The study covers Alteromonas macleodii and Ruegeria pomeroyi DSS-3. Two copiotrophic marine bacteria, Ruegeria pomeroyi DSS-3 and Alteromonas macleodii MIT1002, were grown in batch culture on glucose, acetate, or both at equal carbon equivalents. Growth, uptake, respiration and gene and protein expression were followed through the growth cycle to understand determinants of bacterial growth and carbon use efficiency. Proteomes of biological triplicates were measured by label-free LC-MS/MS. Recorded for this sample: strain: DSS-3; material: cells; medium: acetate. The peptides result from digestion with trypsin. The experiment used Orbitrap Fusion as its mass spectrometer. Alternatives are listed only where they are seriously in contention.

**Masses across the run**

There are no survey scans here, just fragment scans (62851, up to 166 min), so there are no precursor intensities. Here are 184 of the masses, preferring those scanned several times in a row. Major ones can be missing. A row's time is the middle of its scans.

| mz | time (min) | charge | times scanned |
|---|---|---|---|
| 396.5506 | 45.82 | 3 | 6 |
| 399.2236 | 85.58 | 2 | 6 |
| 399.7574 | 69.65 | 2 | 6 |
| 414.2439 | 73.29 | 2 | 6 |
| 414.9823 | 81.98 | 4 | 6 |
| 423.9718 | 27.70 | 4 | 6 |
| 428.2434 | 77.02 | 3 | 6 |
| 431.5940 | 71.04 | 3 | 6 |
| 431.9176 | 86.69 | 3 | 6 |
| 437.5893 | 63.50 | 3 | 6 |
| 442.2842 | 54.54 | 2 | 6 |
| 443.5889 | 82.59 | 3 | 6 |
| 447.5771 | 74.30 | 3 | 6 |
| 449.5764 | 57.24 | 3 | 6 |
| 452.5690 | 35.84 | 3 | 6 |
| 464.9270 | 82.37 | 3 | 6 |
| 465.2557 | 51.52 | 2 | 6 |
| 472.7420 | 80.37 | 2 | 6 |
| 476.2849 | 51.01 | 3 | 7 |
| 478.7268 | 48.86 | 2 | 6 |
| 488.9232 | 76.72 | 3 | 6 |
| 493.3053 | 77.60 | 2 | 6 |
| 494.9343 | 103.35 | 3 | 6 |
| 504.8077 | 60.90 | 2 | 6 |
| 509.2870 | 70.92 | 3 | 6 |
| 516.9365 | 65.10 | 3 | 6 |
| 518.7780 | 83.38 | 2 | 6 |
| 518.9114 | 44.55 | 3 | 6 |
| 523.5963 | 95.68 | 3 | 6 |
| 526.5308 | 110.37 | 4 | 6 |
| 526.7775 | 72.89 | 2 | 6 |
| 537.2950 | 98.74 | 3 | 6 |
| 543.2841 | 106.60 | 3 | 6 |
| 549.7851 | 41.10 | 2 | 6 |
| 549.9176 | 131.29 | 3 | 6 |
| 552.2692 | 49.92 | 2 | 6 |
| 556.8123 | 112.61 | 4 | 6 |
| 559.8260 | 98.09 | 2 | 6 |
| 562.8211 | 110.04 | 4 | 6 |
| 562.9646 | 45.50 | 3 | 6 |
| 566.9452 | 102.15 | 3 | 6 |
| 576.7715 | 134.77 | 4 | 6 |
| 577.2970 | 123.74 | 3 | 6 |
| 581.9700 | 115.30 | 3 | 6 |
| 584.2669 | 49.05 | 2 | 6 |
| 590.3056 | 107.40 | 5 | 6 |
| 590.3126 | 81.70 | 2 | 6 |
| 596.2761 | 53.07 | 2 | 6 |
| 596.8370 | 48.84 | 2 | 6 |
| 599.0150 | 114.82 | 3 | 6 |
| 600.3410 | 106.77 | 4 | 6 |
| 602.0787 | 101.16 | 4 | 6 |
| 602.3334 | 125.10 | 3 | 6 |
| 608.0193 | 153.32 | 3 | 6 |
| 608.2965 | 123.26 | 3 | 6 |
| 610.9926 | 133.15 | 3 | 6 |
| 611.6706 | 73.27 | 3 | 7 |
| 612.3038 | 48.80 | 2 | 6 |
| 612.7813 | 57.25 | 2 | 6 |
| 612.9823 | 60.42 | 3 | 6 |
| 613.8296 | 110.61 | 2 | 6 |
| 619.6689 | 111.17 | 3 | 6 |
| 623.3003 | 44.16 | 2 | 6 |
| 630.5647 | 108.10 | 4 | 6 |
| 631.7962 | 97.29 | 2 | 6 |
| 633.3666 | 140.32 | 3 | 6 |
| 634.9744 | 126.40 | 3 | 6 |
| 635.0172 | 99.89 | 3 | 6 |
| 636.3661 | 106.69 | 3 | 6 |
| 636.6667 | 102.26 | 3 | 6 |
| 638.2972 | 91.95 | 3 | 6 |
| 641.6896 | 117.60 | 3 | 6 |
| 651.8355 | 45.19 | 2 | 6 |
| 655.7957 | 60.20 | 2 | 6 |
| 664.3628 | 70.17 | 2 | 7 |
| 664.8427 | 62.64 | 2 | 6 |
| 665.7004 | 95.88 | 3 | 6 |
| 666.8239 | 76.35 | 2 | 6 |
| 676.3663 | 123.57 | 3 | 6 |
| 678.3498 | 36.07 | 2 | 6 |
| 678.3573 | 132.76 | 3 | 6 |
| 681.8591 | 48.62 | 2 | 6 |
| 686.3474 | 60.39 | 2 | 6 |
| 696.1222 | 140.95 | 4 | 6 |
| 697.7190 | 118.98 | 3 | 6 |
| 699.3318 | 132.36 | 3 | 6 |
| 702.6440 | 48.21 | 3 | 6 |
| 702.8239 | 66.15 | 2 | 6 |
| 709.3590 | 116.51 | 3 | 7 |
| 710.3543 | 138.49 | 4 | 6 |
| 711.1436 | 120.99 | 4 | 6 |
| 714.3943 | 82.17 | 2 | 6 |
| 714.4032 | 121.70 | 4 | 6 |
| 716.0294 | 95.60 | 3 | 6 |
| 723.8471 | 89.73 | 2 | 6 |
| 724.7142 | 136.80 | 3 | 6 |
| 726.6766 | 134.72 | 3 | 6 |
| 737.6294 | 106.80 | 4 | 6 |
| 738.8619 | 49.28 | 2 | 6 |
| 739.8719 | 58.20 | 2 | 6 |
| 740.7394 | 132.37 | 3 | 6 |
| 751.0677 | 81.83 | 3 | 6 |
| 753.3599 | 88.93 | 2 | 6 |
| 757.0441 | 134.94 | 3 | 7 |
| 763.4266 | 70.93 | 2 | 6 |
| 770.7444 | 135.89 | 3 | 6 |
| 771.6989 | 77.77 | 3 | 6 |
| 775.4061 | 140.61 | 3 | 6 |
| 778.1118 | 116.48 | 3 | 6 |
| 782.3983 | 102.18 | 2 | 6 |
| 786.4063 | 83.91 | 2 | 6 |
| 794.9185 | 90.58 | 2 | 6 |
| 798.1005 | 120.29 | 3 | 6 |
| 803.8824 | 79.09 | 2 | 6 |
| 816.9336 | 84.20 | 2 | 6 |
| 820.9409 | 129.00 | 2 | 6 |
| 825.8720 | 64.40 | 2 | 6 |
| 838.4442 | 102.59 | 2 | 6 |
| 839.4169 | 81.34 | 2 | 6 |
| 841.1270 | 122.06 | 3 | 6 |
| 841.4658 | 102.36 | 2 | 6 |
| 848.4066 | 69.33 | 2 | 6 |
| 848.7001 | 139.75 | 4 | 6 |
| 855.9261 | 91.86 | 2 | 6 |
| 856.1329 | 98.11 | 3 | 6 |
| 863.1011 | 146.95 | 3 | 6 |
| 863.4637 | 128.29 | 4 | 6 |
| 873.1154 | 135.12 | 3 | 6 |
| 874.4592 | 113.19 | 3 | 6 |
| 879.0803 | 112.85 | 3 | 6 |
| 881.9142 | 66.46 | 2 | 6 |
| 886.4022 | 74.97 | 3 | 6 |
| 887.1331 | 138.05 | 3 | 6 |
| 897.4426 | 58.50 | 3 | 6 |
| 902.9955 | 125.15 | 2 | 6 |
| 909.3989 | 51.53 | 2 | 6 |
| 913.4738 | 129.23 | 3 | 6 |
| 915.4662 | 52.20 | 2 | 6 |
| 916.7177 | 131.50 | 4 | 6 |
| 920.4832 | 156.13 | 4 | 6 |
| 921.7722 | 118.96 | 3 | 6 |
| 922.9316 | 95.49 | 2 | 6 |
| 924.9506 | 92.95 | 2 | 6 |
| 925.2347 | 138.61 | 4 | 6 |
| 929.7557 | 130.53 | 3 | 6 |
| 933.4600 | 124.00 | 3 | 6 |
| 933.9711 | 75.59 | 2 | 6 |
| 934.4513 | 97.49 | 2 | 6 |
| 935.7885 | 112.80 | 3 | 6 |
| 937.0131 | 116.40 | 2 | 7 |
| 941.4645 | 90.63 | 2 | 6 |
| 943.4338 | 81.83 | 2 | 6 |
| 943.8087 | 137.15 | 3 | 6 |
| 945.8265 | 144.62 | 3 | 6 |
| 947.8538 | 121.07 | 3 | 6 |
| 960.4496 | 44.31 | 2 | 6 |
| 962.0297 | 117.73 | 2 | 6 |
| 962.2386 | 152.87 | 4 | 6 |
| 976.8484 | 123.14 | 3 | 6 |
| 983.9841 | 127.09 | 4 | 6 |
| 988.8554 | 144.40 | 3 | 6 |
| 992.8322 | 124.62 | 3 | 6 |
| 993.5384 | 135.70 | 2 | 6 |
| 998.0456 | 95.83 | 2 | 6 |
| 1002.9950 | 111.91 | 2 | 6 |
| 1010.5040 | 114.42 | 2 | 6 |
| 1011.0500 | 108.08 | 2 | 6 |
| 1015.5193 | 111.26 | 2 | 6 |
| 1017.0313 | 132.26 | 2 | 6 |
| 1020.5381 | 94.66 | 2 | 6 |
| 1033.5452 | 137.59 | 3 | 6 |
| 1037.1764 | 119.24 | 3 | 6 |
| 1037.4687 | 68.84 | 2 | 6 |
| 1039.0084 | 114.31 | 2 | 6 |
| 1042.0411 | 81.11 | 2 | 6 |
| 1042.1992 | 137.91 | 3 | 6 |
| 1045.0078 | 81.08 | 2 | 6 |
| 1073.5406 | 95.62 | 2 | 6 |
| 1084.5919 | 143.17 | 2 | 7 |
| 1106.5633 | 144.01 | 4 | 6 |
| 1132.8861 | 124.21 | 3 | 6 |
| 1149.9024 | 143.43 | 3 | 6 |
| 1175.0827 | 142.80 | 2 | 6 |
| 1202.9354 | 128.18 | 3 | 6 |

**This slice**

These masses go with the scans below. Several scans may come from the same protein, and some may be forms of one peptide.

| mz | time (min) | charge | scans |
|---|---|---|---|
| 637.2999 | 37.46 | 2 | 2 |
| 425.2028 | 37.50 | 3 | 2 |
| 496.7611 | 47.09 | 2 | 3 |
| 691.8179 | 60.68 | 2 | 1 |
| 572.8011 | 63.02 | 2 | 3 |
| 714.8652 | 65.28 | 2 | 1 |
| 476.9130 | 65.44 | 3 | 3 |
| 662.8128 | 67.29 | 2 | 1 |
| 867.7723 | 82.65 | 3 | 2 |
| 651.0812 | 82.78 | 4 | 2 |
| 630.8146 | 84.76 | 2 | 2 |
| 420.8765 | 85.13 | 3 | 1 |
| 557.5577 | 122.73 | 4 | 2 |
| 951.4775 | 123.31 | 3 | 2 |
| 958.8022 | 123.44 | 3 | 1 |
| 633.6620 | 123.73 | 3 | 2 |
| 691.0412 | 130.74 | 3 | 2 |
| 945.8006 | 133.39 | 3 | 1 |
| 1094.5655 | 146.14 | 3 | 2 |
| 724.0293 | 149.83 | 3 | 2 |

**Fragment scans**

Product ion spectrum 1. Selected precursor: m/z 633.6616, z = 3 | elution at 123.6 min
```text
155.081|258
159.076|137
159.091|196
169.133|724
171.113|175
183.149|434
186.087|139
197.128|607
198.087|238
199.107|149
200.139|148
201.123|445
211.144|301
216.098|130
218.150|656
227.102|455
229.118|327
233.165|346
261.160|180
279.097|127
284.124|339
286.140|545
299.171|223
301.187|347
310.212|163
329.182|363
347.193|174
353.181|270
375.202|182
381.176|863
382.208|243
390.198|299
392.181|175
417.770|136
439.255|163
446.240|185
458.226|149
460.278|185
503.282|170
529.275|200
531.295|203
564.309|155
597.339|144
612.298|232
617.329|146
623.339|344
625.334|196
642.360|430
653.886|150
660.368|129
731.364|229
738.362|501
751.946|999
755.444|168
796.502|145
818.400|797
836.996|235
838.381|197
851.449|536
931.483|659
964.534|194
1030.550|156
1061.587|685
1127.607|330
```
Annotation: 381.176 -> int. EPGP, 1061.587 -> y(9), 218.150 -> y(2), 851.449 -> y(7), 738.362 -> y(6), 201.123 -> y(2)-NH3, 329.182 -> b(4), 301.187 -> a(4), 623.339 -> y(5), 284.124 -> int. EPG, 198.087 -> b(3)-H2O, 612.298 -> b(7), 531.295 -> y(9)^2, 964.534 -> y(8), 460.278 -> y(4), 392.181 -> int. LDY, 347.193 -> y(3), 439.255 -> int. PLLD, 458.226 -> b(5), 200.139 -> y(2)-H2O, 159.076 -> b(2), 216.098 -> b(3)
Proposed peptides: {"ASGIEPGPEPLLDYLEAK": "99%"}
Source protein: Metal-dependent carboxypeptidase (SPO2053, Q5LRS2)
Likely also present: FLNALTIPVISNNLGDAK, charge 3, m/z 634.02; its peaks: 261.160 -> b(2), 375.202 -> b(3), 390.198 -> y(4), 446.240 -> b(4), 503.282 -> y(5), 617.329 -> y(6), 660.368 -> b(6), 731.364 -> y(7), 818.400 -> y(8), 931.483 -> y(9), 1030.550 -> y(10), 1127.607 -> y(11)

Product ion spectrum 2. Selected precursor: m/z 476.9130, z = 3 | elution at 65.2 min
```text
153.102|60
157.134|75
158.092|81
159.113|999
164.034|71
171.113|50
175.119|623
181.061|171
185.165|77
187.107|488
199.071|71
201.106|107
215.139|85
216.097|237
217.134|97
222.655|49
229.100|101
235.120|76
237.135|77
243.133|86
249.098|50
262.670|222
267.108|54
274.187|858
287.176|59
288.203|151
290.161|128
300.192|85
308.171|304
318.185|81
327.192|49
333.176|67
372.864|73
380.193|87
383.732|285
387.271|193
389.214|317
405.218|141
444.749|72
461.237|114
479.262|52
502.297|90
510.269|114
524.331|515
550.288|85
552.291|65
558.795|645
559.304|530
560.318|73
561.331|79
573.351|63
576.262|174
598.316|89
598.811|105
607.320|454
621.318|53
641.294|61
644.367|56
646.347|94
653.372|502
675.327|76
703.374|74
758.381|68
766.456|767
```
Annotation: 274.187 -> y(2), 175.119 -> y(1), 389.214 -> y(3), 308.171 -> b(3), 290.161 -> b(3)-H2O, 646.347 -> y(6), 502.297 -> y(4), 158.092 -> y(1)-NH3, 703.374 -> y(7), 552.291 -> b(5), 153.102 -> b(2)-H2O, 621.318 -> b(6)-H2O, 171.113 -> b(2)
Proposed peptides: {"AVHPFSSGSGLDVR": "99%"}
Source protein: Metal-dependent carboxypeptidase (SPO2053, Q5LRS2)
Likely also present: KISITKDETTIVDGAGEK, charge 4, m/z 477.01; its peaks: 333.176 -> y(3), 461.237 -> y(5), 576.262 -> y(6), 675.327 -> y(7)

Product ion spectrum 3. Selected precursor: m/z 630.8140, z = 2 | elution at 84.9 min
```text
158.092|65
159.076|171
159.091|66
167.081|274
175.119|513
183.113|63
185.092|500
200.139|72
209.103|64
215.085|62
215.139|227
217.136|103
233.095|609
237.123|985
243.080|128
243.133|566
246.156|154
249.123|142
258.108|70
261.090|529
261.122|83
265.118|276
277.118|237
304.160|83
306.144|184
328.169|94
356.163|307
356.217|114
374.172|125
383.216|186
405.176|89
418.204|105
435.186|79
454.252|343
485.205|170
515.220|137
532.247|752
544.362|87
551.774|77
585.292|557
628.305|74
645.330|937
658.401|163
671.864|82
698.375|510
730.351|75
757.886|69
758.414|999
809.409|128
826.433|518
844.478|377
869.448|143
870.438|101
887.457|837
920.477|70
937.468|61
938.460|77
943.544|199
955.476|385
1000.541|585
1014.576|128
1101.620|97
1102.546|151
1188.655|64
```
Annotation: 585.292 -> y(5), 826.433 -> y(7), 175.119 -> y(1), 698.375 -> y(6), 955.476 -> y(8), 454.252 -> y(4), 383.216 -> y(3), 306.144 -> b(3), 159.076 -> b(2), 246.156 -> y(2), 1102.546 -> y(9), 809.409 -> y(7)-NH3, 405.176 -> int. FEQ, 435.186 -> b(4), 551.774 -> y(9)^2, 158.092 -> y(1)-NH3, 937.468 -> y(8)-H2O
Proposed peptides: {"SAFEQLMAHAR": "90%"}
Source protein: Metal-dependent carboxypeptidase (SPO2053, Q5LRS2)
Likely also present: EMLELINNER, charge 2, m/z 630.82; its peaks: 261.090 -> b(2), 304.160 -> y(2), 374.172 -> b(3), 418.204 -> y(3), 532.247 -> y(4), 645.330 -> y(5), 758.414 -> y(6), 887.457 -> y(7), 1000.541 -> y(8)

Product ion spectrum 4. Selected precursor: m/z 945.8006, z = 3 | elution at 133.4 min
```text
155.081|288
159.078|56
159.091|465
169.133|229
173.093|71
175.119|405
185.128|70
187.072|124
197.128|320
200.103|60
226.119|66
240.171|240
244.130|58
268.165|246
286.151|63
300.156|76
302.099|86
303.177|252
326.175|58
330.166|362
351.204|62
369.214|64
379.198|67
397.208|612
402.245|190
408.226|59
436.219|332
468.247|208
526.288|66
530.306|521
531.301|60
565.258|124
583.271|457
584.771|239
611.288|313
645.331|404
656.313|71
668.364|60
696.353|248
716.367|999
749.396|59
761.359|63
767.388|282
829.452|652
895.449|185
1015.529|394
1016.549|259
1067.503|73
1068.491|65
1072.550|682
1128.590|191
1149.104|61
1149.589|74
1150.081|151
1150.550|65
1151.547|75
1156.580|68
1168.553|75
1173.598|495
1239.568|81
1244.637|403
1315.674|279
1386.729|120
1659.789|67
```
Annotation: 716.367 -> y(6), 1072.550 -> y(9), 829.452 -> y(7), 397.208 -> int. PGLE, 530.306 -> y(4), 1173.598 -> y(10), 159.091 -> imm(W), 583.271 -> int. PGLEAD, 175.119 -> y(1), 645.331 -> y(5), 1244.637 -> y(11), 1015.529 -> y(8), 436.219 -> b(5), 197.128 -> int. VP, 155.081 -> a(2), 1315.674 -> y(12), 303.177 -> y(2), 268.165 -> int. AVP, 169.133 -> int. VP-CO, 468.247 -> int. PGLEA, 402.245 -> y(3), 187.072 -> int. AD, 300.156 -> int. GLE, 173.093 -> int. TA, 185.128 -> int. LA, 1156.580 -> y(10)-NH3, 379.198 -> b(4), 226.119 -> int. TAA-H2O, 286.151 -> y(2)-NH3, 351.204 -> a(4), 200.103 -> int. AQ, 408.226 -> a(5), 244.130 -> int. TAA, 159.078 -> int. TG
Proposed peptides: {"(pyro)-QAVPGLEADLAQGDTAAATGWLADQVQR": "99%"}
Source protein: Metal-dependent carboxypeptidase (SPO2053, Q5LRS2)

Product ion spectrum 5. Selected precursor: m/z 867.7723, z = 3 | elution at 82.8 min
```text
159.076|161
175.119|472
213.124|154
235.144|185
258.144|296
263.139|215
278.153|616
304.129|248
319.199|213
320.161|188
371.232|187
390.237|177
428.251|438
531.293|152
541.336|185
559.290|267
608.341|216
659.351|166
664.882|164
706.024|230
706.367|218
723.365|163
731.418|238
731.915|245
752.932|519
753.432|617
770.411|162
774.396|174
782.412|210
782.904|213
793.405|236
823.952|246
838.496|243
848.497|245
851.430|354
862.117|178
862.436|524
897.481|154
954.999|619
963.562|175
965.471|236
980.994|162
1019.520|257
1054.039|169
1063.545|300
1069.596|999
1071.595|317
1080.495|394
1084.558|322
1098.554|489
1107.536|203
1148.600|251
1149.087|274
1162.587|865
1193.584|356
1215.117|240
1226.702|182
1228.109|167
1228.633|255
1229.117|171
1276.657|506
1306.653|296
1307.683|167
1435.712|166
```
Annotation: 1162.587 -> b(21)^2, 954.999 -> b(17)^2, 278.153 -> y(2), 1098.554 -> b(20)^2, 258.144 -> b(3), 1019.520 -> b(18)^2, 823.952 -> b(15)^2, 731.915 -> b(13)^2 iso1, 731.418 -> b(13)^2, 1107.536 -> y(19)-NH3^2, 371.232 -> b(4), 1054.039 -> b(19)-H2O^2, 1228.109 -> b(22)^2, 159.076 -> b(2), 897.481 -> b(16)^2
Proposed peptides: {"SAVLDRPVPQRLEGQFDESAQMK": "99%"}
Source protein: Metal-dependent carboxypeptidase (SPO2053, Q5LRS2)
Likely also present: AVKELLDNGADFAATAK, charge 2, m/z 867.45; its peaks: 319.199 -> y(3), 390.237 -> y(4), 428.251 -> b(4), 541.336 -> b(5), 608.341 -> y(6), 723.365 -> y(7), 851.430 -> y(9), 965.471 -> y(10), 1080.495 -> y(11), 1193.584 -> y(12), 1435.712 -> y(14)

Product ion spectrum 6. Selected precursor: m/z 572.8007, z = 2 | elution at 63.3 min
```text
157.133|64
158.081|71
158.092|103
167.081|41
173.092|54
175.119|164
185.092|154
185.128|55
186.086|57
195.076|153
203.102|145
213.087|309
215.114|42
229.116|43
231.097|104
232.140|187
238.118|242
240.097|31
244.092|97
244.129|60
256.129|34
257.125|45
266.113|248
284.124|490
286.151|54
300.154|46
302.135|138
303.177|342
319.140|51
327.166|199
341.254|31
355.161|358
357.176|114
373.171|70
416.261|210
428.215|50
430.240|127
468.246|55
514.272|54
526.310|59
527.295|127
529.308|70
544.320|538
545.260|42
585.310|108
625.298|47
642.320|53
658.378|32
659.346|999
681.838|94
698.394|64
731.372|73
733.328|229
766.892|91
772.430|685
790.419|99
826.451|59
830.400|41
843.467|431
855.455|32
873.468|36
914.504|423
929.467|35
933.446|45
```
Annotation: 659.346 -> y(6), 772.430 -> y(7), 544.320 -> y(5), 284.124 -> b(3)-H2O, 843.467 -> y(8), 914.504 -> y(9), 355.161 -> b(4)-H2O, 303.177 -> y(3), 213.087 -> b(2)-H2O, 416.261 -> y(4), 232.140 -> y(2), 175.119 -> y(1), 203.102 -> a(2), 302.135 -> b(3), 527.295 -> y(5)-NH3, 357.176 -> int. LDQ, 231.097 -> b(2), 158.092 -> y(1)-NH3, 244.092 -> int. DQ, 373.171 -> b(4), 157.133 -> int. AL-CO, 244.129 -> int. TAA, 185.128 -> int. AL, 468.246 -> b(5)-H2O, 173.092 -> int. TA, 286.151 -> y(3)-NH3, 642.320 -> y(6)-NH3, 428.215 -> int. ALDQ, 300.154 -> int. ALD, 229.116 -> int. LD, 215.114 -> y(2)-NH3
Proposed peptides: {"ETAALDQIAGR": "99%"}
Source protein: Metal-dependent carboxypeptidase (SPO2053, Q5LRS2)

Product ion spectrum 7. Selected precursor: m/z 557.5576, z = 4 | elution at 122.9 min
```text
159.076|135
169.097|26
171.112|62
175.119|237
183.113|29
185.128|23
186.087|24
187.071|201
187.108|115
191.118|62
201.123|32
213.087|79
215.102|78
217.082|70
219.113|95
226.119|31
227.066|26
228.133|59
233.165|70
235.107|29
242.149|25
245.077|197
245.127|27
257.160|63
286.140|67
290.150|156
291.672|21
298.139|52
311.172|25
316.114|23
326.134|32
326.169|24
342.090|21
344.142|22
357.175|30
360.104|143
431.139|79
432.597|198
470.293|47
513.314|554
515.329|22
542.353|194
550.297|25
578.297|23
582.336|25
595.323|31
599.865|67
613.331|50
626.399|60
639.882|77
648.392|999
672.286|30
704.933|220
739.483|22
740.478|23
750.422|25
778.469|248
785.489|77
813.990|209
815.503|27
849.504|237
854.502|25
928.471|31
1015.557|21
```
Annotation: 648.392 -> y(11)^2, 778.469 -> y(13)^2, 175.119 -> y(1), 849.504 -> y(15)^2, 704.933 -> y(12)^2, 813.990 -> y(14)^2, 187.071 -> b(2), 432.597 -> y(11)^3, 245.077 -> int. DE, 542.353 -> y(9)^2, 290.150 -> int. AAF, 360.104 -> int. DED, 159.076 -> a(2), 187.108 -> int. DV-CO, 219.113 -> int. AF, 213.087 -> int. PD, 431.139 -> b(4), 215.102 -> int. DV, 639.882 -> y(11)-NH3^2, 217.082 -> int. DE-CO, 599.865 -> y(10)^2, 286.140 -> int. DVA, 191.118 -> int. AF-CO, 171.112 -> int. VA, 470.293 -> y(12)^3, 326.134 -> int. EDV-H2O, 357.175 -> int. DVAA, 672.286 -> b(7), 227.066 -> int. DE-H2O, 242.149 -> int. VAA, 326.169 -> int. LPD, 316.114 -> b(3), 185.128 -> int. AL, 344.142 -> int. EDV
Proposed peptides: {"ADEDVAAFLPDLKEVVALRR": "99%"}
Source protein: Metal-dependent carboxypeptidase (SPO2053, Q5LRS2)

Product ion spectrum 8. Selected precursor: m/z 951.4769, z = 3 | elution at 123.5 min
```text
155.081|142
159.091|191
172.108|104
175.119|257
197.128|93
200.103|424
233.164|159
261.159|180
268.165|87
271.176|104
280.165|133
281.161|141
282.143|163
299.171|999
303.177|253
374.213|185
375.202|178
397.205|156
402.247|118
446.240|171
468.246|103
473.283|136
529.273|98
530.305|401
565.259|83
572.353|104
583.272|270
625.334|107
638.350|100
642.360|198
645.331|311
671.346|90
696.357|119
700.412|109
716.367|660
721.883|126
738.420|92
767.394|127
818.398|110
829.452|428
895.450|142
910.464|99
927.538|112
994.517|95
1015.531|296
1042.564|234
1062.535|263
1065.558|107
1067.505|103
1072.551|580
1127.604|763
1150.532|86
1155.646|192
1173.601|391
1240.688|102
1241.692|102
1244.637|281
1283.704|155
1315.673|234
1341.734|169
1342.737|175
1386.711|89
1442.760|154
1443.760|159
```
Against scan 4, the neutral mass is about 17.03 Da heavier. Shared peaks include that scan's y(5), y(6), y(7), y(8), y(9), y(10), y(11) and y(12).
Annotation: 299.171 -> b(3), 716.367 -> y(6), 1072.551 -> y(9), 829.452 -> y(7), 200.103 -> b(2), 530.305 -> y(4), 1173.601 -> y(10), 645.331 -> y(5), 1015.531 -> y(8), 1244.637 -> y(11), 583.272 -> int. PGLEAD, 175.119 -> y(1), 303.177 -> y(2), 1315.673 -> y(12), 159.091 -> imm(W), 282.143 -> b(3)-NH3, 397.205 -> int. PGLE, 155.081 -> int. PG, 281.161 -> b(3)-H2O, 402.247 -> y(3), 1065.558 -> b(11), 172.108 -> a(2), 271.176 -> a(3), 468.246 -> int. PGLEA, 994.517 -> b(10), 197.128 -> int. VP, 1386.711 -> y(13), 268.165 -> int. AVP
Proposed peptides: {"QAVPGLEADLAQGDTAAATGWLADQVQR": "99%"}
Source protein: Metal-dependent carboxypeptidase (SPO2053, Q5LRS2)
Likely also present: LFMEDGKQIPVTVLQLDNLQVVAQR, charge 3, m/z 952.19; its peaks: 261.159 -> b(2), 374.213 -> y(3), 473.283 -> y(4), 572.353 -> y(5), 700.412 -> y(6), 927.538 -> y(8), 1042.564 -> y(9), 1155.646 -> y(10), 1283.704 -> y(11)

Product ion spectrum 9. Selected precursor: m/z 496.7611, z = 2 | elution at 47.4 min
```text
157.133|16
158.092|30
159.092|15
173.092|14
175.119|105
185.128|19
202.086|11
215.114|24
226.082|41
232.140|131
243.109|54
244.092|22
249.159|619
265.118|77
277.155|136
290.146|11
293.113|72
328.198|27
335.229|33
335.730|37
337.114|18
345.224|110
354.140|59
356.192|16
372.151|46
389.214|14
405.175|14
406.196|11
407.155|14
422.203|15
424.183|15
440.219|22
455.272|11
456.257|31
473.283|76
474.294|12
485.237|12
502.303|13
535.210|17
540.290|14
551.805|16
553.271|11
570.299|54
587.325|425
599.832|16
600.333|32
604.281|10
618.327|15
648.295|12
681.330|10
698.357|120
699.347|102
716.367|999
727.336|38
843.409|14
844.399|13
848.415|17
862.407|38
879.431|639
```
Annotation: 716.367 -> y(6), 879.431 -> y(7), 249.159 -> a(2), 587.325 -> y(5), 277.155 -> b(2), 232.140 -> y(2), 698.357 -> y(6)-H2O, 345.224 -> y(3), 175.119 -> y(1), 699.347 -> y(6)-NH3, 265.118 -> int. YE-CO, 473.283 -> y(4), 293.113 -> int. YE, 354.140 -> int. ENQ-H2O, 570.299 -> y(5)-NH3, 243.109 -> int. NQ, 372.151 -> int. ENQ, 226.082 -> int. EN-H2O, 862.407 -> y(7)-NH3, 456.257 -> y(4)-NH3, 158.092 -> y(1)-NH3, 328.198 -> y(3)-NH3, 215.114 -> y(2)-NH3, 440.219 -> y(7)^2, 244.092 -> int. EN, 535.210 -> int. YENQ, 356.192 -> int. NQL, 407.155 -> int. YEN, 485.237 -> int. ENQL, 648.295 -> b(5), 455.272 -> y(4)-H2O, 406.196 -> b(3)
Proposed peptides: {"IYENQLGR": "99%"}
Source protein: Metal-dependent carboxypeptidase (SPO2053, Q5LRS2)

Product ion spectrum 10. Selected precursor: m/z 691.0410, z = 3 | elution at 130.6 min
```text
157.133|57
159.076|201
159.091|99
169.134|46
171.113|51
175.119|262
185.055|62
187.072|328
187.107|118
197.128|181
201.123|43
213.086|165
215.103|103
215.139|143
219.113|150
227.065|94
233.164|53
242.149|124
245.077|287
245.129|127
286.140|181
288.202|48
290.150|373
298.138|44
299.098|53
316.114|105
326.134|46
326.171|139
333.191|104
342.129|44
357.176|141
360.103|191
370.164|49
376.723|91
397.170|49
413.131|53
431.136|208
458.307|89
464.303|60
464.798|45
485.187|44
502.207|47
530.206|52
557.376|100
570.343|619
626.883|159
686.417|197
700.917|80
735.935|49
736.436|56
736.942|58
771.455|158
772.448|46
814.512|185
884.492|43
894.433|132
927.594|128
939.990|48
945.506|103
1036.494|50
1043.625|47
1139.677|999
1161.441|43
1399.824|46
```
Compared with scan 7, the neutral mass is about 156.10 Da lighter. The peaks in common include scan 7's b(2), b(3), b(4) and y(1). Shifted by that mass, divided by the ion's charge: scan 7's y(9)^2 to 464.303 (y(8)^2 here), y(11)^2 to 570.343 (y(10)^2 here), y(12)^2 to 626.883 (y(11)^2 here), y(14)^2 to 735.935 (y(13)^2 here), y(15)^2 to 771.455 (y(14)^2 here).
Annotation: 1139.677 -> y(10), 570.343 -> y(10)^2, 290.150 -> int. AAF, 187.072 -> b(2), 245.077 -> int. DE, 175.119 -> y(1), 431.136 -> b(4), 159.076 -> a(2), 686.417 -> y(6), 360.103 -> int. DED, 814.512 -> y(7), 286.140 -> int. DVA, 213.086 -> int. PD, 626.883 -> y(11)^2, 771.455 -> y(14)^2, 219.113 -> int. AF, 357.176 -> int. DVAA, 326.171 -> int. LPD, 927.594 -> y(8), 242.149 -> int. VAA, 187.107 -> int. DV-CO, 316.114 -> b(3), 215.103 -> int. DV, 557.376 -> y(5), 227.065 -> int. DE-H2O, 458.307 -> y(4), 464.303 -> y(8)^2, 736.942 -> y(13)^2 iso2, 736.436 -> y(13)^2 iso1, 413.131 -> b(4)-H2O, 530.206 -> b(5), 171.113 -> int. VA, 735.935 -> y(13)^2, 939.990 -> b(18)-H2O^2, 288.202 -> y(2), 1399.824 -> y(12)
Proposed peptides: {"ADEDVAAFLPDLKEVVALR": "99%"}
Source protein: Metal-dependent carboxypeptidase (SPO2053, Q5LRS2)

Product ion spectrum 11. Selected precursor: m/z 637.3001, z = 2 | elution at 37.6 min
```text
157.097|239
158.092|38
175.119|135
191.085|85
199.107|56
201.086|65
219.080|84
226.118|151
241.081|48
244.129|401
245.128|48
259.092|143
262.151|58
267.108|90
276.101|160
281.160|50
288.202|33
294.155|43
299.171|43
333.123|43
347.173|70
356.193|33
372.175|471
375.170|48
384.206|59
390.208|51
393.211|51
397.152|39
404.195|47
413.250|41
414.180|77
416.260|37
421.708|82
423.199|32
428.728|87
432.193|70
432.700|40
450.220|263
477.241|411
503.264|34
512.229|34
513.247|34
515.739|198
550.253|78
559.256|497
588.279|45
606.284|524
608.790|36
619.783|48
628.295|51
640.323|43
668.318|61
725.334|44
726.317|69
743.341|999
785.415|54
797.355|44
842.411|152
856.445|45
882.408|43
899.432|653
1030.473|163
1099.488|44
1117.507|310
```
Annotation: 743.341 -> y(6), 899.432 -> y(8), 606.284 -> y(5), 559.256 -> y(10)^2, 372.175 -> y(6)^2, 477.241 -> y(4), 244.129 -> b(3), 1117.507 -> y(10), 450.220 -> y(8)^2, 157.097 -> b(2), 515.739 -> y(9)^2, 1030.473 -> y(9), 276.101 -> int. SMG, 842.411 -> y(7), 226.118 -> b(3)-H2O, 175.119 -> y(1), 267.108 -> int. HE, 191.085 -> int. SM-CO, 219.080 -> int. SM, 421.708 -> y(7)^2, 414.180 -> b(5)-H2O, 347.173 -> a(4), 432.193 -> b(5), 726.317 -> y(6)-NH3, 668.318 -> b(7), 262.151 -> y(2), 628.295 -> p-H2O^2, 390.208 -> y(3), 375.170 -> b(4), 404.195 -> a(5), 588.279 -> y(5)-H2O, 1099.488 -> b(11), 725.334 -> y(6)-H2O, 797.355 -> b(8), 882.408 -> y(8)-NH3, 640.323 -> a(7), 294.155 -> int. GVH, 158.092 -> y(1)-NH3, 608.790 -> y(11)^2, 513.247 -> b(6)-H2O, 423.199 -> int. GVHE
Proposed peptides: {"GVSMGVHESQSR": "99%"}
Source protein: Metal-dependent carboxypeptidase (SPO2053, Q5LRS2)

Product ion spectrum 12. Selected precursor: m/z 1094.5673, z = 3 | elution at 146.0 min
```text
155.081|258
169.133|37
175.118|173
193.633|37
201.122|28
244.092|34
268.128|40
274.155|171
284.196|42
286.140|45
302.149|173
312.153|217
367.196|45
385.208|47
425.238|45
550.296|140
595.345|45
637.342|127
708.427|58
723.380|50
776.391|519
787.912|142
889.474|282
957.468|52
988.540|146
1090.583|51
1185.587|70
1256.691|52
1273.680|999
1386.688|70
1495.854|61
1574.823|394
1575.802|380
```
Annotation: 1273.680 -> y(11), 776.391 -> y(6), 1574.823 -> y(14), 889.474 -> y(7), 155.081 -> int. PG, 312.153 -> int. PVD, 175.118 -> y(1), 302.149 -> int. PGF, 988.540 -> y(8), 787.912 -> y(14)^2, 550.296 -> y(4), 637.342 -> y(11)^2, 708.427 -> b(7), 385.208 -> int. PSTV, 595.345 -> b(6), 286.140 -> int. PST, 425.238 -> int. LPVD, 284.196 -> b(3), 268.128 -> int. PST-H2O, 244.092 -> int. DQ, 201.122 -> int. TV
Proposed peptides: {"GLLPVDLLAC(cam)NLDQGQPGFPSTVLPEFLDR": "90%"}
Source protein: tRNA-cytidine(32) 2-sulfurtransferase (ttcA, Q5LW09)

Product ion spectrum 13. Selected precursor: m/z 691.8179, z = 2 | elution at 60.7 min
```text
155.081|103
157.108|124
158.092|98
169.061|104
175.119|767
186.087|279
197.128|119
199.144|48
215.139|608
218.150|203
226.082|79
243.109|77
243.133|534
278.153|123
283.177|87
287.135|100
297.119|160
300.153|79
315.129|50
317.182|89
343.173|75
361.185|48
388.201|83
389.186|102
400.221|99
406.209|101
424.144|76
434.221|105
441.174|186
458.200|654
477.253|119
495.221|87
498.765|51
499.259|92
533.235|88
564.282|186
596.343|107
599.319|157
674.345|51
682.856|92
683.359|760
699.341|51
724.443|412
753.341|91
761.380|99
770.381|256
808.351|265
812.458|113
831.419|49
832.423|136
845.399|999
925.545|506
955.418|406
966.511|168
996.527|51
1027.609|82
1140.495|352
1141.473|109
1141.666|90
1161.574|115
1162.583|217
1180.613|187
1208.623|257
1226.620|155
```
Annotation: 215.139 -> a(2), 243.133 -> b(2), 955.418 -> y(8), 1140.495 -> y(10), 808.351 -> y(7), 564.282 -> y(5), 297.119 -> int. EGQ-H2O, 278.153 -> y(2), 477.253 -> y(4), 389.186 -> y(3)-NH3, 406.209 -> y(3), 287.135 -> int. SAQ, 533.235 -> y(9)-H2O^2, 388.201 -> y(3)-H2O, 300.153 -> b(3), 315.129 -> int. EGQ
Proposed peptides: {"LEGQFDESAQMK": "99%"}
Source protein: Metal-dependent carboxypeptidase (SPO2053, Q5LRS2)
Likely also present: RGEDIGAAPVLER, charge 2, m/z 691.87; its peaks: 175.119 -> y(1), 343.173 -> b(3), 458.200 -> b(4), 699.341 -> b(7), 770.381 -> b(8), 812.458 -> y(8), 925.545 -> y(9), 1208.623 -> b(12)

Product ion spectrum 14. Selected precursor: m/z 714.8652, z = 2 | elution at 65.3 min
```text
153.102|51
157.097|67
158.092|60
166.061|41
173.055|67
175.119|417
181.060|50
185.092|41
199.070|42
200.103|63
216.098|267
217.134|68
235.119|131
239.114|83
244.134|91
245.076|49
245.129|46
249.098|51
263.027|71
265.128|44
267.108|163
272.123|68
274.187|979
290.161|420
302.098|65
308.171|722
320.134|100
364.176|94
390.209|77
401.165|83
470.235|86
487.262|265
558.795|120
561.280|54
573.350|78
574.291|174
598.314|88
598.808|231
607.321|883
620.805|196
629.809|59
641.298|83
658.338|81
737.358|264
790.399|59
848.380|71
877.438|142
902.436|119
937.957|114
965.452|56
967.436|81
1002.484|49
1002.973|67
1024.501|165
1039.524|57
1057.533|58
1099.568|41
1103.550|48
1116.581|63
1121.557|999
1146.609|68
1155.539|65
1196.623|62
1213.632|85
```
The same neutral mass as scan 2, in a different charge state and at about the same time. Recurring here: that scan's b(3), y(1) and y(2).
Annotation: 1121.557 -> y(11), 274.187 -> y(2), 308.171 -> b(3), 290.161 -> b(3)-H2O, 175.119 -> y(1), 620.805 -> y(12)-H2O^2, 1024.501 -> y(10), 877.438 -> y(9), 235.119 -> int. HP, 217.134 -> int. PF-CO, 1155.539 -> b(12), 158.092 -> y(1)-NH3, 629.809 -> y(12)^2, 790.399 -> y(8), 561.280 -> y(11)^2, 153.102 -> b(2)-H2O, 1103.550 -> y(11)-H2O, 245.129 -> int. PF
Proposed peptides: {"AVHPFSSGSGLDVR": "99%"}
Source protein: Metal-dependent carboxypeptidase (SPO2053, Q5LRS2)

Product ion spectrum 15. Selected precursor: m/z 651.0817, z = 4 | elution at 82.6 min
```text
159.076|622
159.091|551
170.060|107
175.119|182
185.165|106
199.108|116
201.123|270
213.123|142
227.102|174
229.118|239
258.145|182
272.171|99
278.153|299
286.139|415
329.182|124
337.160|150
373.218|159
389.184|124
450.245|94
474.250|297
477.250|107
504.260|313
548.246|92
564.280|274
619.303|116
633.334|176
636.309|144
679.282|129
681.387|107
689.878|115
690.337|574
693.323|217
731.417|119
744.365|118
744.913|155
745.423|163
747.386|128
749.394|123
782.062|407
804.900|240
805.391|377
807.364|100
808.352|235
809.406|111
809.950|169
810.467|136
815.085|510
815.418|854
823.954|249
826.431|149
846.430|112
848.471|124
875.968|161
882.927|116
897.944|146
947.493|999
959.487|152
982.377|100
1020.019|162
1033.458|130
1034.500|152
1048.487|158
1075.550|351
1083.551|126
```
Same neutral mass as scan 5, at another charge and at about the same time. Recurring here: scan 5's b(2), b(3), b(13)^2, b(15)^2 and y(2).
Annotation: 815.418 -> y(21)^3 iso1, 159.076 -> b(2), 815.085 -> y(21)^3, 782.062 -> y(20)^3, 278.153 -> y(2), 564.280 -> y(5), 823.954 -> b(15)^2, 808.352 -> y(7), 693.323 -> y(6), 258.145 -> b(3), 389.184 -> y(3)-NH3, 731.417 -> b(13)^2, 744.365 -> y(19)^3, 477.250 -> y(4)
Proposed peptides: {"SAVLDRPVPQRLEGQFDESAQMK": "90%"}
Source protein: Metal-dependent carboxypeptidase (SPO2053, Q5LRS2)

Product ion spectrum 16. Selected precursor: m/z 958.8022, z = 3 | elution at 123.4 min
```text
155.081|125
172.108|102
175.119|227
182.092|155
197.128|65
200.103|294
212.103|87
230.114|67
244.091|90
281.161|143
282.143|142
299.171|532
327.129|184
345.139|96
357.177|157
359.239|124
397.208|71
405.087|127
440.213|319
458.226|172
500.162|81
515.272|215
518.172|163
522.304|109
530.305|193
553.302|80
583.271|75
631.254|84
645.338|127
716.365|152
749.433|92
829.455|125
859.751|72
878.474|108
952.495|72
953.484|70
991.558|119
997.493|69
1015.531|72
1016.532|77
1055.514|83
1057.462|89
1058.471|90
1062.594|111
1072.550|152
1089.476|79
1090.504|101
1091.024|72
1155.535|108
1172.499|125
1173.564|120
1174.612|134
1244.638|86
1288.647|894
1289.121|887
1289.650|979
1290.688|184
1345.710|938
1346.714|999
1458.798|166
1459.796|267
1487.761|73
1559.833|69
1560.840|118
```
Annotation: 299.171 -> b(3), 200.103 -> b(2), 175.119 -> y(1), 530.305 -> y(4), 182.092 -> b(2)-H2O, 1072.550 -> y(9), 716.365 -> y(6), 281.161 -> b(3)-H2O, 282.143 -> b(3)-NH3, 645.338 -> y(5), 829.455 -> y(7), 172.108 -> a(2), 212.103 -> int. ATG-H2O, 1244.638 -> y(11), 1055.514 -> y(9)-NH3, 1016.532 -> y(8) iso1, 583.271 -> int. PGLEAD, 1487.761 -> y(14), 1015.531 -> y(8), 397.208 -> int. PGLE, 997.493 -> y(19)^2, 230.114 -> int. ATG
Proposed peptides: {"QAVPGLEADLAQGDTAAATGWLADQVQR with a sodium ion in place of a proton (+21.982 Da) (unlocalised)": "40%"}
Source protein: Metal-dependent carboxypeptidase (SPO2053, Q5LRS2), if the peptide is right

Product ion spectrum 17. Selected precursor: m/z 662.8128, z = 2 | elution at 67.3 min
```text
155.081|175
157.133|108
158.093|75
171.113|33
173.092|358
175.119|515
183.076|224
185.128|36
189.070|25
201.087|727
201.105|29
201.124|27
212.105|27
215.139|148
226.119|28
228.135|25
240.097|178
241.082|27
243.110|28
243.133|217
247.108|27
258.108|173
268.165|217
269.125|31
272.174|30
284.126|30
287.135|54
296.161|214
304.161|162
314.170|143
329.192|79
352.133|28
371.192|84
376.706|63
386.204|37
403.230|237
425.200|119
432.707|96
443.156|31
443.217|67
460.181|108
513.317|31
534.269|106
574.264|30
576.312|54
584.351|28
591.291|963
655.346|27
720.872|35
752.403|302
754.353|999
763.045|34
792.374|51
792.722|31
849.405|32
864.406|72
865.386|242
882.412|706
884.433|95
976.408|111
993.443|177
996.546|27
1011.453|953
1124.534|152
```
Annotation: 754.353 -> y(6), 591.291 -> y(5), 1011.453 -> y(8), 201.087 -> b(2), 882.412 -> y(7), 175.119 -> y(1), 173.092 -> a(2), 865.386 -> y(7)-NH3, 403.230 -> y(3), 183.076 -> b(2)-H2O, 243.133 -> int. IE, 296.161 -> b(3)-H2O, 240.097 -> int. EQ-H2O, 993.443 -> y(8)-H2O, 258.108 -> int. EQ, 304.161 -> y(2), 1124.534 -> y(9), 215.139 -> int. IE-CO, 314.170 -> b(3), 425.200 -> b(4)-H2O, 157.133 -> int. AI-CO, 534.269 -> y(4), 432.707 -> y(7)-H2O^2, 371.192 -> int. IEQ, 158.093 -> y(1)-NH3, 864.406 -> y(7)-H2O, 443.217 -> b(4), 287.135 -> y(2)-NH3, 386.204 -> y(3)-NH3, 185.128 -> int. AI, 574.264 -> y(5)-NH3, 352.133 -> int. YGM, 189.070 -> int. GM
Proposed peptides: {"EAIEQYGMVER": "99%"}
Source protein: tRNA-cytidine(32) 2-sulfurtransferase (ttcA, Q5LW09)

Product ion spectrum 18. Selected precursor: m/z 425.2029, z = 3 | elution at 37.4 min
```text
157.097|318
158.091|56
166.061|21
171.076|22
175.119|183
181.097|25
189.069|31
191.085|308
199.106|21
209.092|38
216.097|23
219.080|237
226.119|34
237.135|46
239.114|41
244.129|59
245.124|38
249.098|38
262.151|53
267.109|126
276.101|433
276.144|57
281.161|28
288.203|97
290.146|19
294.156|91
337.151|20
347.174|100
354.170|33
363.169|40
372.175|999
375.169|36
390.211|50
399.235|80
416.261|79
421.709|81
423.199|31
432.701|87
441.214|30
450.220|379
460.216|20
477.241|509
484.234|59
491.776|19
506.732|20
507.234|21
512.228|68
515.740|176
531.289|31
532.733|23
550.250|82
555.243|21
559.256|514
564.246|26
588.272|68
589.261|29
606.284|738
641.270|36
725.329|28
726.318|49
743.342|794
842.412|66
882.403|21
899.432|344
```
Same neutral mass as scan 11, in a different charge state and at about the same time. Recurring here: scan 11's y(6), y(6)^2, y(7), y(7)^2, y(8), y(8)^2, y(9)^2 and y(10)^2.
Annotation: 372.175 -> y(6)^2, 743.342 -> y(6), 606.284 -> y(5), 559.256 -> y(10)^2, 477.241 -> y(4), 276.101 -> int. SMG, 450.220 -> y(8)^2, 899.432 -> y(8), 157.097 -> b(2), 191.085 -> int. SM-CO, 219.080 -> int. SM, 175.119 -> y(1), 515.740 -> y(9)^2, 267.109 -> int. HE, 347.174 -> a(4), 294.156 -> int. GVH, 550.250 -> b(11)^2, 421.709 -> y(7)^2, 588.272 -> y(5)-H2O, 842.412 -> y(7), 244.129 -> b(3), 158.091 -> y(1)-NH3, 262.151 -> y(2), 390.211 -> y(3), 726.318 -> y(6)-NH3, 237.135 -> int. VH, 239.114 -> int. HE-CO, 363.169 -> y(6)-H2O^2, 245.124 -> y(2)-NH3, 249.098 -> int. HE-H2O, 375.169 -> b(4), 226.119 -> b(3)-H2O, 423.199 -> int. GVHE, 189.069 -> int. MG, 441.214 -> y(8)-H2O^2, 589.261 -> y(5)-NH3, 725.329 -> y(6)-H2O, 216.097 -> int. SQ, 507.234 -> b(10)^2 iso1, 882.403 -> y(8)-NH3, 506.732 -> b(10)^2, 460.216 -> y(4)-NH3
Proposed peptides: {"GVSMGVHESQSR": "99%"}
Source protein: Metal-dependent carboxypeptidase (SPO2053, Q5LRS2)

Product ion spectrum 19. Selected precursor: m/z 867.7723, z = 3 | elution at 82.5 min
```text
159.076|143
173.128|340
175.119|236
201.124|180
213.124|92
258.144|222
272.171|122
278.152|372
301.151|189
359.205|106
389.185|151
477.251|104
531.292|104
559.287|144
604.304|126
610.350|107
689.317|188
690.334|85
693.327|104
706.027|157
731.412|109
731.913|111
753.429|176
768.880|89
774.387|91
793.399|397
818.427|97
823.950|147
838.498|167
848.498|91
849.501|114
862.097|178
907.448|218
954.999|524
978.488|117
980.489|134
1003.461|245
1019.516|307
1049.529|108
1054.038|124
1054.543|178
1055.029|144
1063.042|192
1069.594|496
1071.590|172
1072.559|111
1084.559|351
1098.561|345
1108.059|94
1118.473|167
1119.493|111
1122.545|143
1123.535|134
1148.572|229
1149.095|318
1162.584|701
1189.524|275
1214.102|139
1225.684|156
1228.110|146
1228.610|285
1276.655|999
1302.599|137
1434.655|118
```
Same precursor as scan 5 and at about the same time. Recurring here: that scan's b(13)^2, b(15)^2, b(17)^2, b(18)^2, b(20)^2, b(21)^2, b(22)^2 and y(2).
Annotation: 1162.584 -> b(21)^2, 954.999 -> b(17)^2, 278.152 -> y(2), 1098.561 -> b(20)^2, 1019.516 -> b(18)^2, 1228.610 -> b(22)^2 iso1, 258.144 -> b(3), 1063.042 -> b(19)^2, 862.097 -> p-NH3^3, 1054.543 -> b(19)-H2O^2 iso1, 389.185 -> y(3)-NH3, 823.950 -> b(15)^2, 1228.110 -> b(22)^2, 159.076 -> b(2), 980.489 -> y(17)^2, 1054.038 -> b(19)-H2O^2, 731.913 -> b(13)^2 iso1, 731.412 -> b(13)^2, 1049.529 -> y(18)-H2O^2, 610.350 -> b(11)^2, 693.327 -> y(6), 477.251 -> y(4)
Proposed peptides: {"SAVLDRPVPQRLEGQFDESAQMK": "99%"}
Source protein: Metal-dependent carboxypeptidase (SPO2053, Q5LRS2)
Likely also present: TAQMLADWQGTGDSPR, charge 2, m/z 867.40; its peaks: 175.119 -> y(1), 272.171 -> y(2), 301.151 -> b(3), 359.205 -> y(3), 689.317 -> y(7), 1003.461 -> y(9), 1189.524 -> y(11), 1302.599 -> y(12)

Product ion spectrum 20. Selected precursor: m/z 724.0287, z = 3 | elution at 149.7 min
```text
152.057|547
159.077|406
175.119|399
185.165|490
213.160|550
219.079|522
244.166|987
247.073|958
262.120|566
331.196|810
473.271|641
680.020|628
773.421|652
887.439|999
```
Annotation: 887.439 -> y(9), 244.166 -> y(2), 247.073 -> b(2), 331.196 -> y(3), 473.271 -> y(5), 219.079 -> a(2), 159.077 -> int. AS
Proposed peptides: {"MDTVFNLFTTLDDALAASPK": "90%"}
Source protein: Anti-sigma factor antagonist (SPO3409, Q5LN03)

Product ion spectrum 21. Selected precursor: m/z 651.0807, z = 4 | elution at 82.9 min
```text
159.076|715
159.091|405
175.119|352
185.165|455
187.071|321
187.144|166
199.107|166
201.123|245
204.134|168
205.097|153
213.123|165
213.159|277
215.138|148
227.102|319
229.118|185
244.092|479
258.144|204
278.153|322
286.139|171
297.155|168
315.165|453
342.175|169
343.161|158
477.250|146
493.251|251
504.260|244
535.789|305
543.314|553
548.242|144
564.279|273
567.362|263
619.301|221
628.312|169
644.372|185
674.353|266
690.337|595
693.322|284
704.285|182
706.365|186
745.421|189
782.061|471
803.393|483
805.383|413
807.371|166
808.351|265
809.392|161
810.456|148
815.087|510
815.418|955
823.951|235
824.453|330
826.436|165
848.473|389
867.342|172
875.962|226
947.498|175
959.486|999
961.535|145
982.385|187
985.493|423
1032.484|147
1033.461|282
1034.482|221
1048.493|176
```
The same neutral mass as scan 5, at another charge and at about the same time. Shared peaks include scan 5's b(2), b(3), b(15)^2 and y(2).
Annotation: 815.418 -> y(21)^3 iso1, 159.076 -> b(2), 815.087 -> y(21)^3, 782.061 -> y(20)^3, 824.453 -> b(15)^2 iso1, 278.153 -> y(2), 693.322 -> y(6), 564.279 -> y(5), 808.351 -> y(7), 823.951 -> b(15)^2, 258.144 -> b(3), 477.250 -> y(4)
Proposed peptides: {"SAVLDRPVPQRLEGQFDESAQMK": "90%"}
Source protein: Metal-dependent carboxypeptidase (SPO2053, Q5LRS2)
Likely also present: GEGVGVEMPELGK, charge 2, m/z 651.32; its peaks: 187.071 -> b(2), 204.134 -> y(2), 244.092 -> b(3), 343.161 -> b(4), 543.314 -> y(5), 674.353 -> y(6), 803.393 -> y(7), 959.486 -> y(9)

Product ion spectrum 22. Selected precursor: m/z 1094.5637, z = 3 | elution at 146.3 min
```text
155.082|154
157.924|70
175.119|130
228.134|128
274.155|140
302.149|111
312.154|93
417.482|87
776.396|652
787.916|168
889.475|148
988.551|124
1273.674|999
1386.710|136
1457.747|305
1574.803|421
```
Same precursor as scan 12 and at about the same time. Recurring here: scan 12's y(1), y(6), y(7), y(8), y(11), y(14) and y(14)^2.
Annotation: 1273.674 -> y(11), 776.396 -> y(6), 1574.803 -> y(14), 787.916 -> y(14)^2, 155.082 -> int. PG, 889.475 -> y(7), 175.119 -> y(1), 228.134 -> int. NL, 988.551 -> y(8), 302.149 -> int. PGF, 312.154 -> int. PVD
Proposed peptides: {"GLLPVDLLAC(cam)NLDQGQPGFPSTVLPEFLDR": "60%"}
Source protein: tRNA-cytidine(32) 2-sulfurtransferase (ttcA, Q5LW09), if the peptide is right

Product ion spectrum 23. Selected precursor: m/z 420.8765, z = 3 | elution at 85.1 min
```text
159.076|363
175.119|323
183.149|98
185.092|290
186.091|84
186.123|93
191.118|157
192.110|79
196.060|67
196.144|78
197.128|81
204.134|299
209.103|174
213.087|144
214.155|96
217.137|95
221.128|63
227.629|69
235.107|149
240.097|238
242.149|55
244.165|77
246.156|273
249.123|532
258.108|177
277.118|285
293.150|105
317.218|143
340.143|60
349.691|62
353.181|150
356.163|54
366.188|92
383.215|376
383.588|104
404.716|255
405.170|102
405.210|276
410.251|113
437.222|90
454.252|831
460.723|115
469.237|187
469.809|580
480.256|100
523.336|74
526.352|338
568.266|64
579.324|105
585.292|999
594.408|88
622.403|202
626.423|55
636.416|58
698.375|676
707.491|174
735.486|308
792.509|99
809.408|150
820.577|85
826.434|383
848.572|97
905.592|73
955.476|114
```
Same neutral mass as scan 3, at another charge and at about the same time. Recurring here: scan 3's y(1), y(2), y(3), y(4), y(5), y(6), y(7) and y(8).
Annotation: 585.292 -> y(5), 454.252 -> y(4), 698.375 -> y(6), 249.123 -> int. FE-CO, 826.434 -> y(7), 383.215 -> y(3), 159.076 -> b(2), 175.119 -> y(1), 277.118 -> int. FE, 405.210 -> y(7)-NH3^2, 246.156 -> y(2), 240.097 -> int. EQ-H2O, 469.237 -> y(8)-H2O^2, 258.108 -> int. EQ, 209.103 -> int. AH, 809.408 -> y(7)-NH3, 955.476 -> y(8), 293.150 -> y(5)^2, 214.155 -> int. QL-CO, 366.188 -> y(3)-NH3, 437.222 -> y(4)-NH3, 192.110 -> y(3)^2, 227.629 -> y(4)^2, 568.266 -> y(5)-NH3, 349.691 -> y(6)^2, 340.143 -> int. MAH, 242.149 -> int. QL
Proposed peptides: {"SAFEQLMAHAR": "99%"}
Source protein: Metal-dependent carboxypeptidase (SPO2053, Q5LRS2)

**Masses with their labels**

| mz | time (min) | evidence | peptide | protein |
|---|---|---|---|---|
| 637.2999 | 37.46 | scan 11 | GVSMGVHESQSR | Metal-dependent carboxypeptidase (Q5LRS2) |
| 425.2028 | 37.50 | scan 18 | GVSMGVHESQSR | Metal-dependent carboxypeptidase (Q5LRS2) |
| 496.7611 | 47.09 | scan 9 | IYENQLGR | Metal-dependent carboxypeptidase (Q5LRS2) |
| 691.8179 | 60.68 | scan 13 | LEGQFDESAQMK | Metal-dependent carboxypeptidase (Q5LRS2) |
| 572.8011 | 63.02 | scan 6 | ETAALDQIAGR | Metal-dependent carboxypeptidase (Q5LRS2) |
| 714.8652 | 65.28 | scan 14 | AVHPFSSGSGLDVR | Metal-dependent carboxypeptidase (Q5LRS2) |
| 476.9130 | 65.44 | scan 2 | AVHPFSSGSGLDVR | Metal-dependent carboxypeptidase (Q5LRS2) |
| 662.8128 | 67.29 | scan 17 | EAIEQYGMVER | ttcA |
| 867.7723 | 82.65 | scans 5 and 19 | SAVLDRPVPQRLEGQFDESAQMK | Metal-dependent carboxypeptidase (Q5LRS2) |
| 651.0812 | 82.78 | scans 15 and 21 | SAVLDRPVPQRLEGQFDESAQMK | Metal-dependent carboxypeptidase (Q5LRS2) |
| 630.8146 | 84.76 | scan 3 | SAFEQLMAHAR | Metal-dependent carboxypeptidase (Q5LRS2) |
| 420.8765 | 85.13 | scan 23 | SAFEQLMAHAR | Metal-dependent carboxypeptidase (Q5LRS2) |
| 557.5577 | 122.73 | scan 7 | ADEDVAAFLPDLKEVVALRR | Metal-dependent carboxypeptidase (Q5LRS2) |
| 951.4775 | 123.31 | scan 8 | QAVPGLEADLAQGDTAAATGWLADQVQR | Metal-dependent carboxypeptidase (Q5LRS2) |
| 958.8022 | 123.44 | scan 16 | QAVPGLEADLAQGDTAAATGWLADQVQR plus a sodium ion in place of a proton (+21.982 Da), site not determined (only a guess) | Metal-dependent carboxypeptidase (Q5LRS2), if the peptide is right |
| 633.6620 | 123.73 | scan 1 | ASGIEPGPEPLLDYLEAK | Metal-dependent carboxypeptidase (Q5LRS2) |
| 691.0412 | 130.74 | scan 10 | ADEDVAAFLPDLKEVVALR | Metal-dependent carboxypeptidase (Q5LRS2) |
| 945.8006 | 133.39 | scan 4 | (pyro)-QAVPGLEADLAQGDTAAATGWLADQVQR | Metal-dependent carboxypeptidase (Q5LRS2) |
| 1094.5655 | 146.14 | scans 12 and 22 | GLLPVDLLAC(cam)NLDQGQPGFPSTVLPEFLDR | ttcA |
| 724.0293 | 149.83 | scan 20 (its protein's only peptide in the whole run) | MDTVFNLFTTLDDALAASPK | Anti-sigma factor antagonist (Q5LN03) (rests on one peptide) |

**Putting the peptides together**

- Scans 1, 2, 3, 4, 5, 6, 7, 8, 9, 10, 11, 13, 14, 15, 18, 19, 21 and 23: 11 peptides of Metal-dependent carboxypeptidase (SPO2053, Q5LRS2). These scans cover residues 2-23, 115-134, 179-201, 222-235, 277-296, 424-451 and 465-482 of its 489 residues. Scan 16 may belong here too.
- Scans 12 and 17: 2 peptides of tRNA-cytidine(32) 2-sulfurtransferase (ttcA, Q5LW09). These scans cover residues 34-44 and 77-106 of its 294 residues. Scan 22 may belong here too.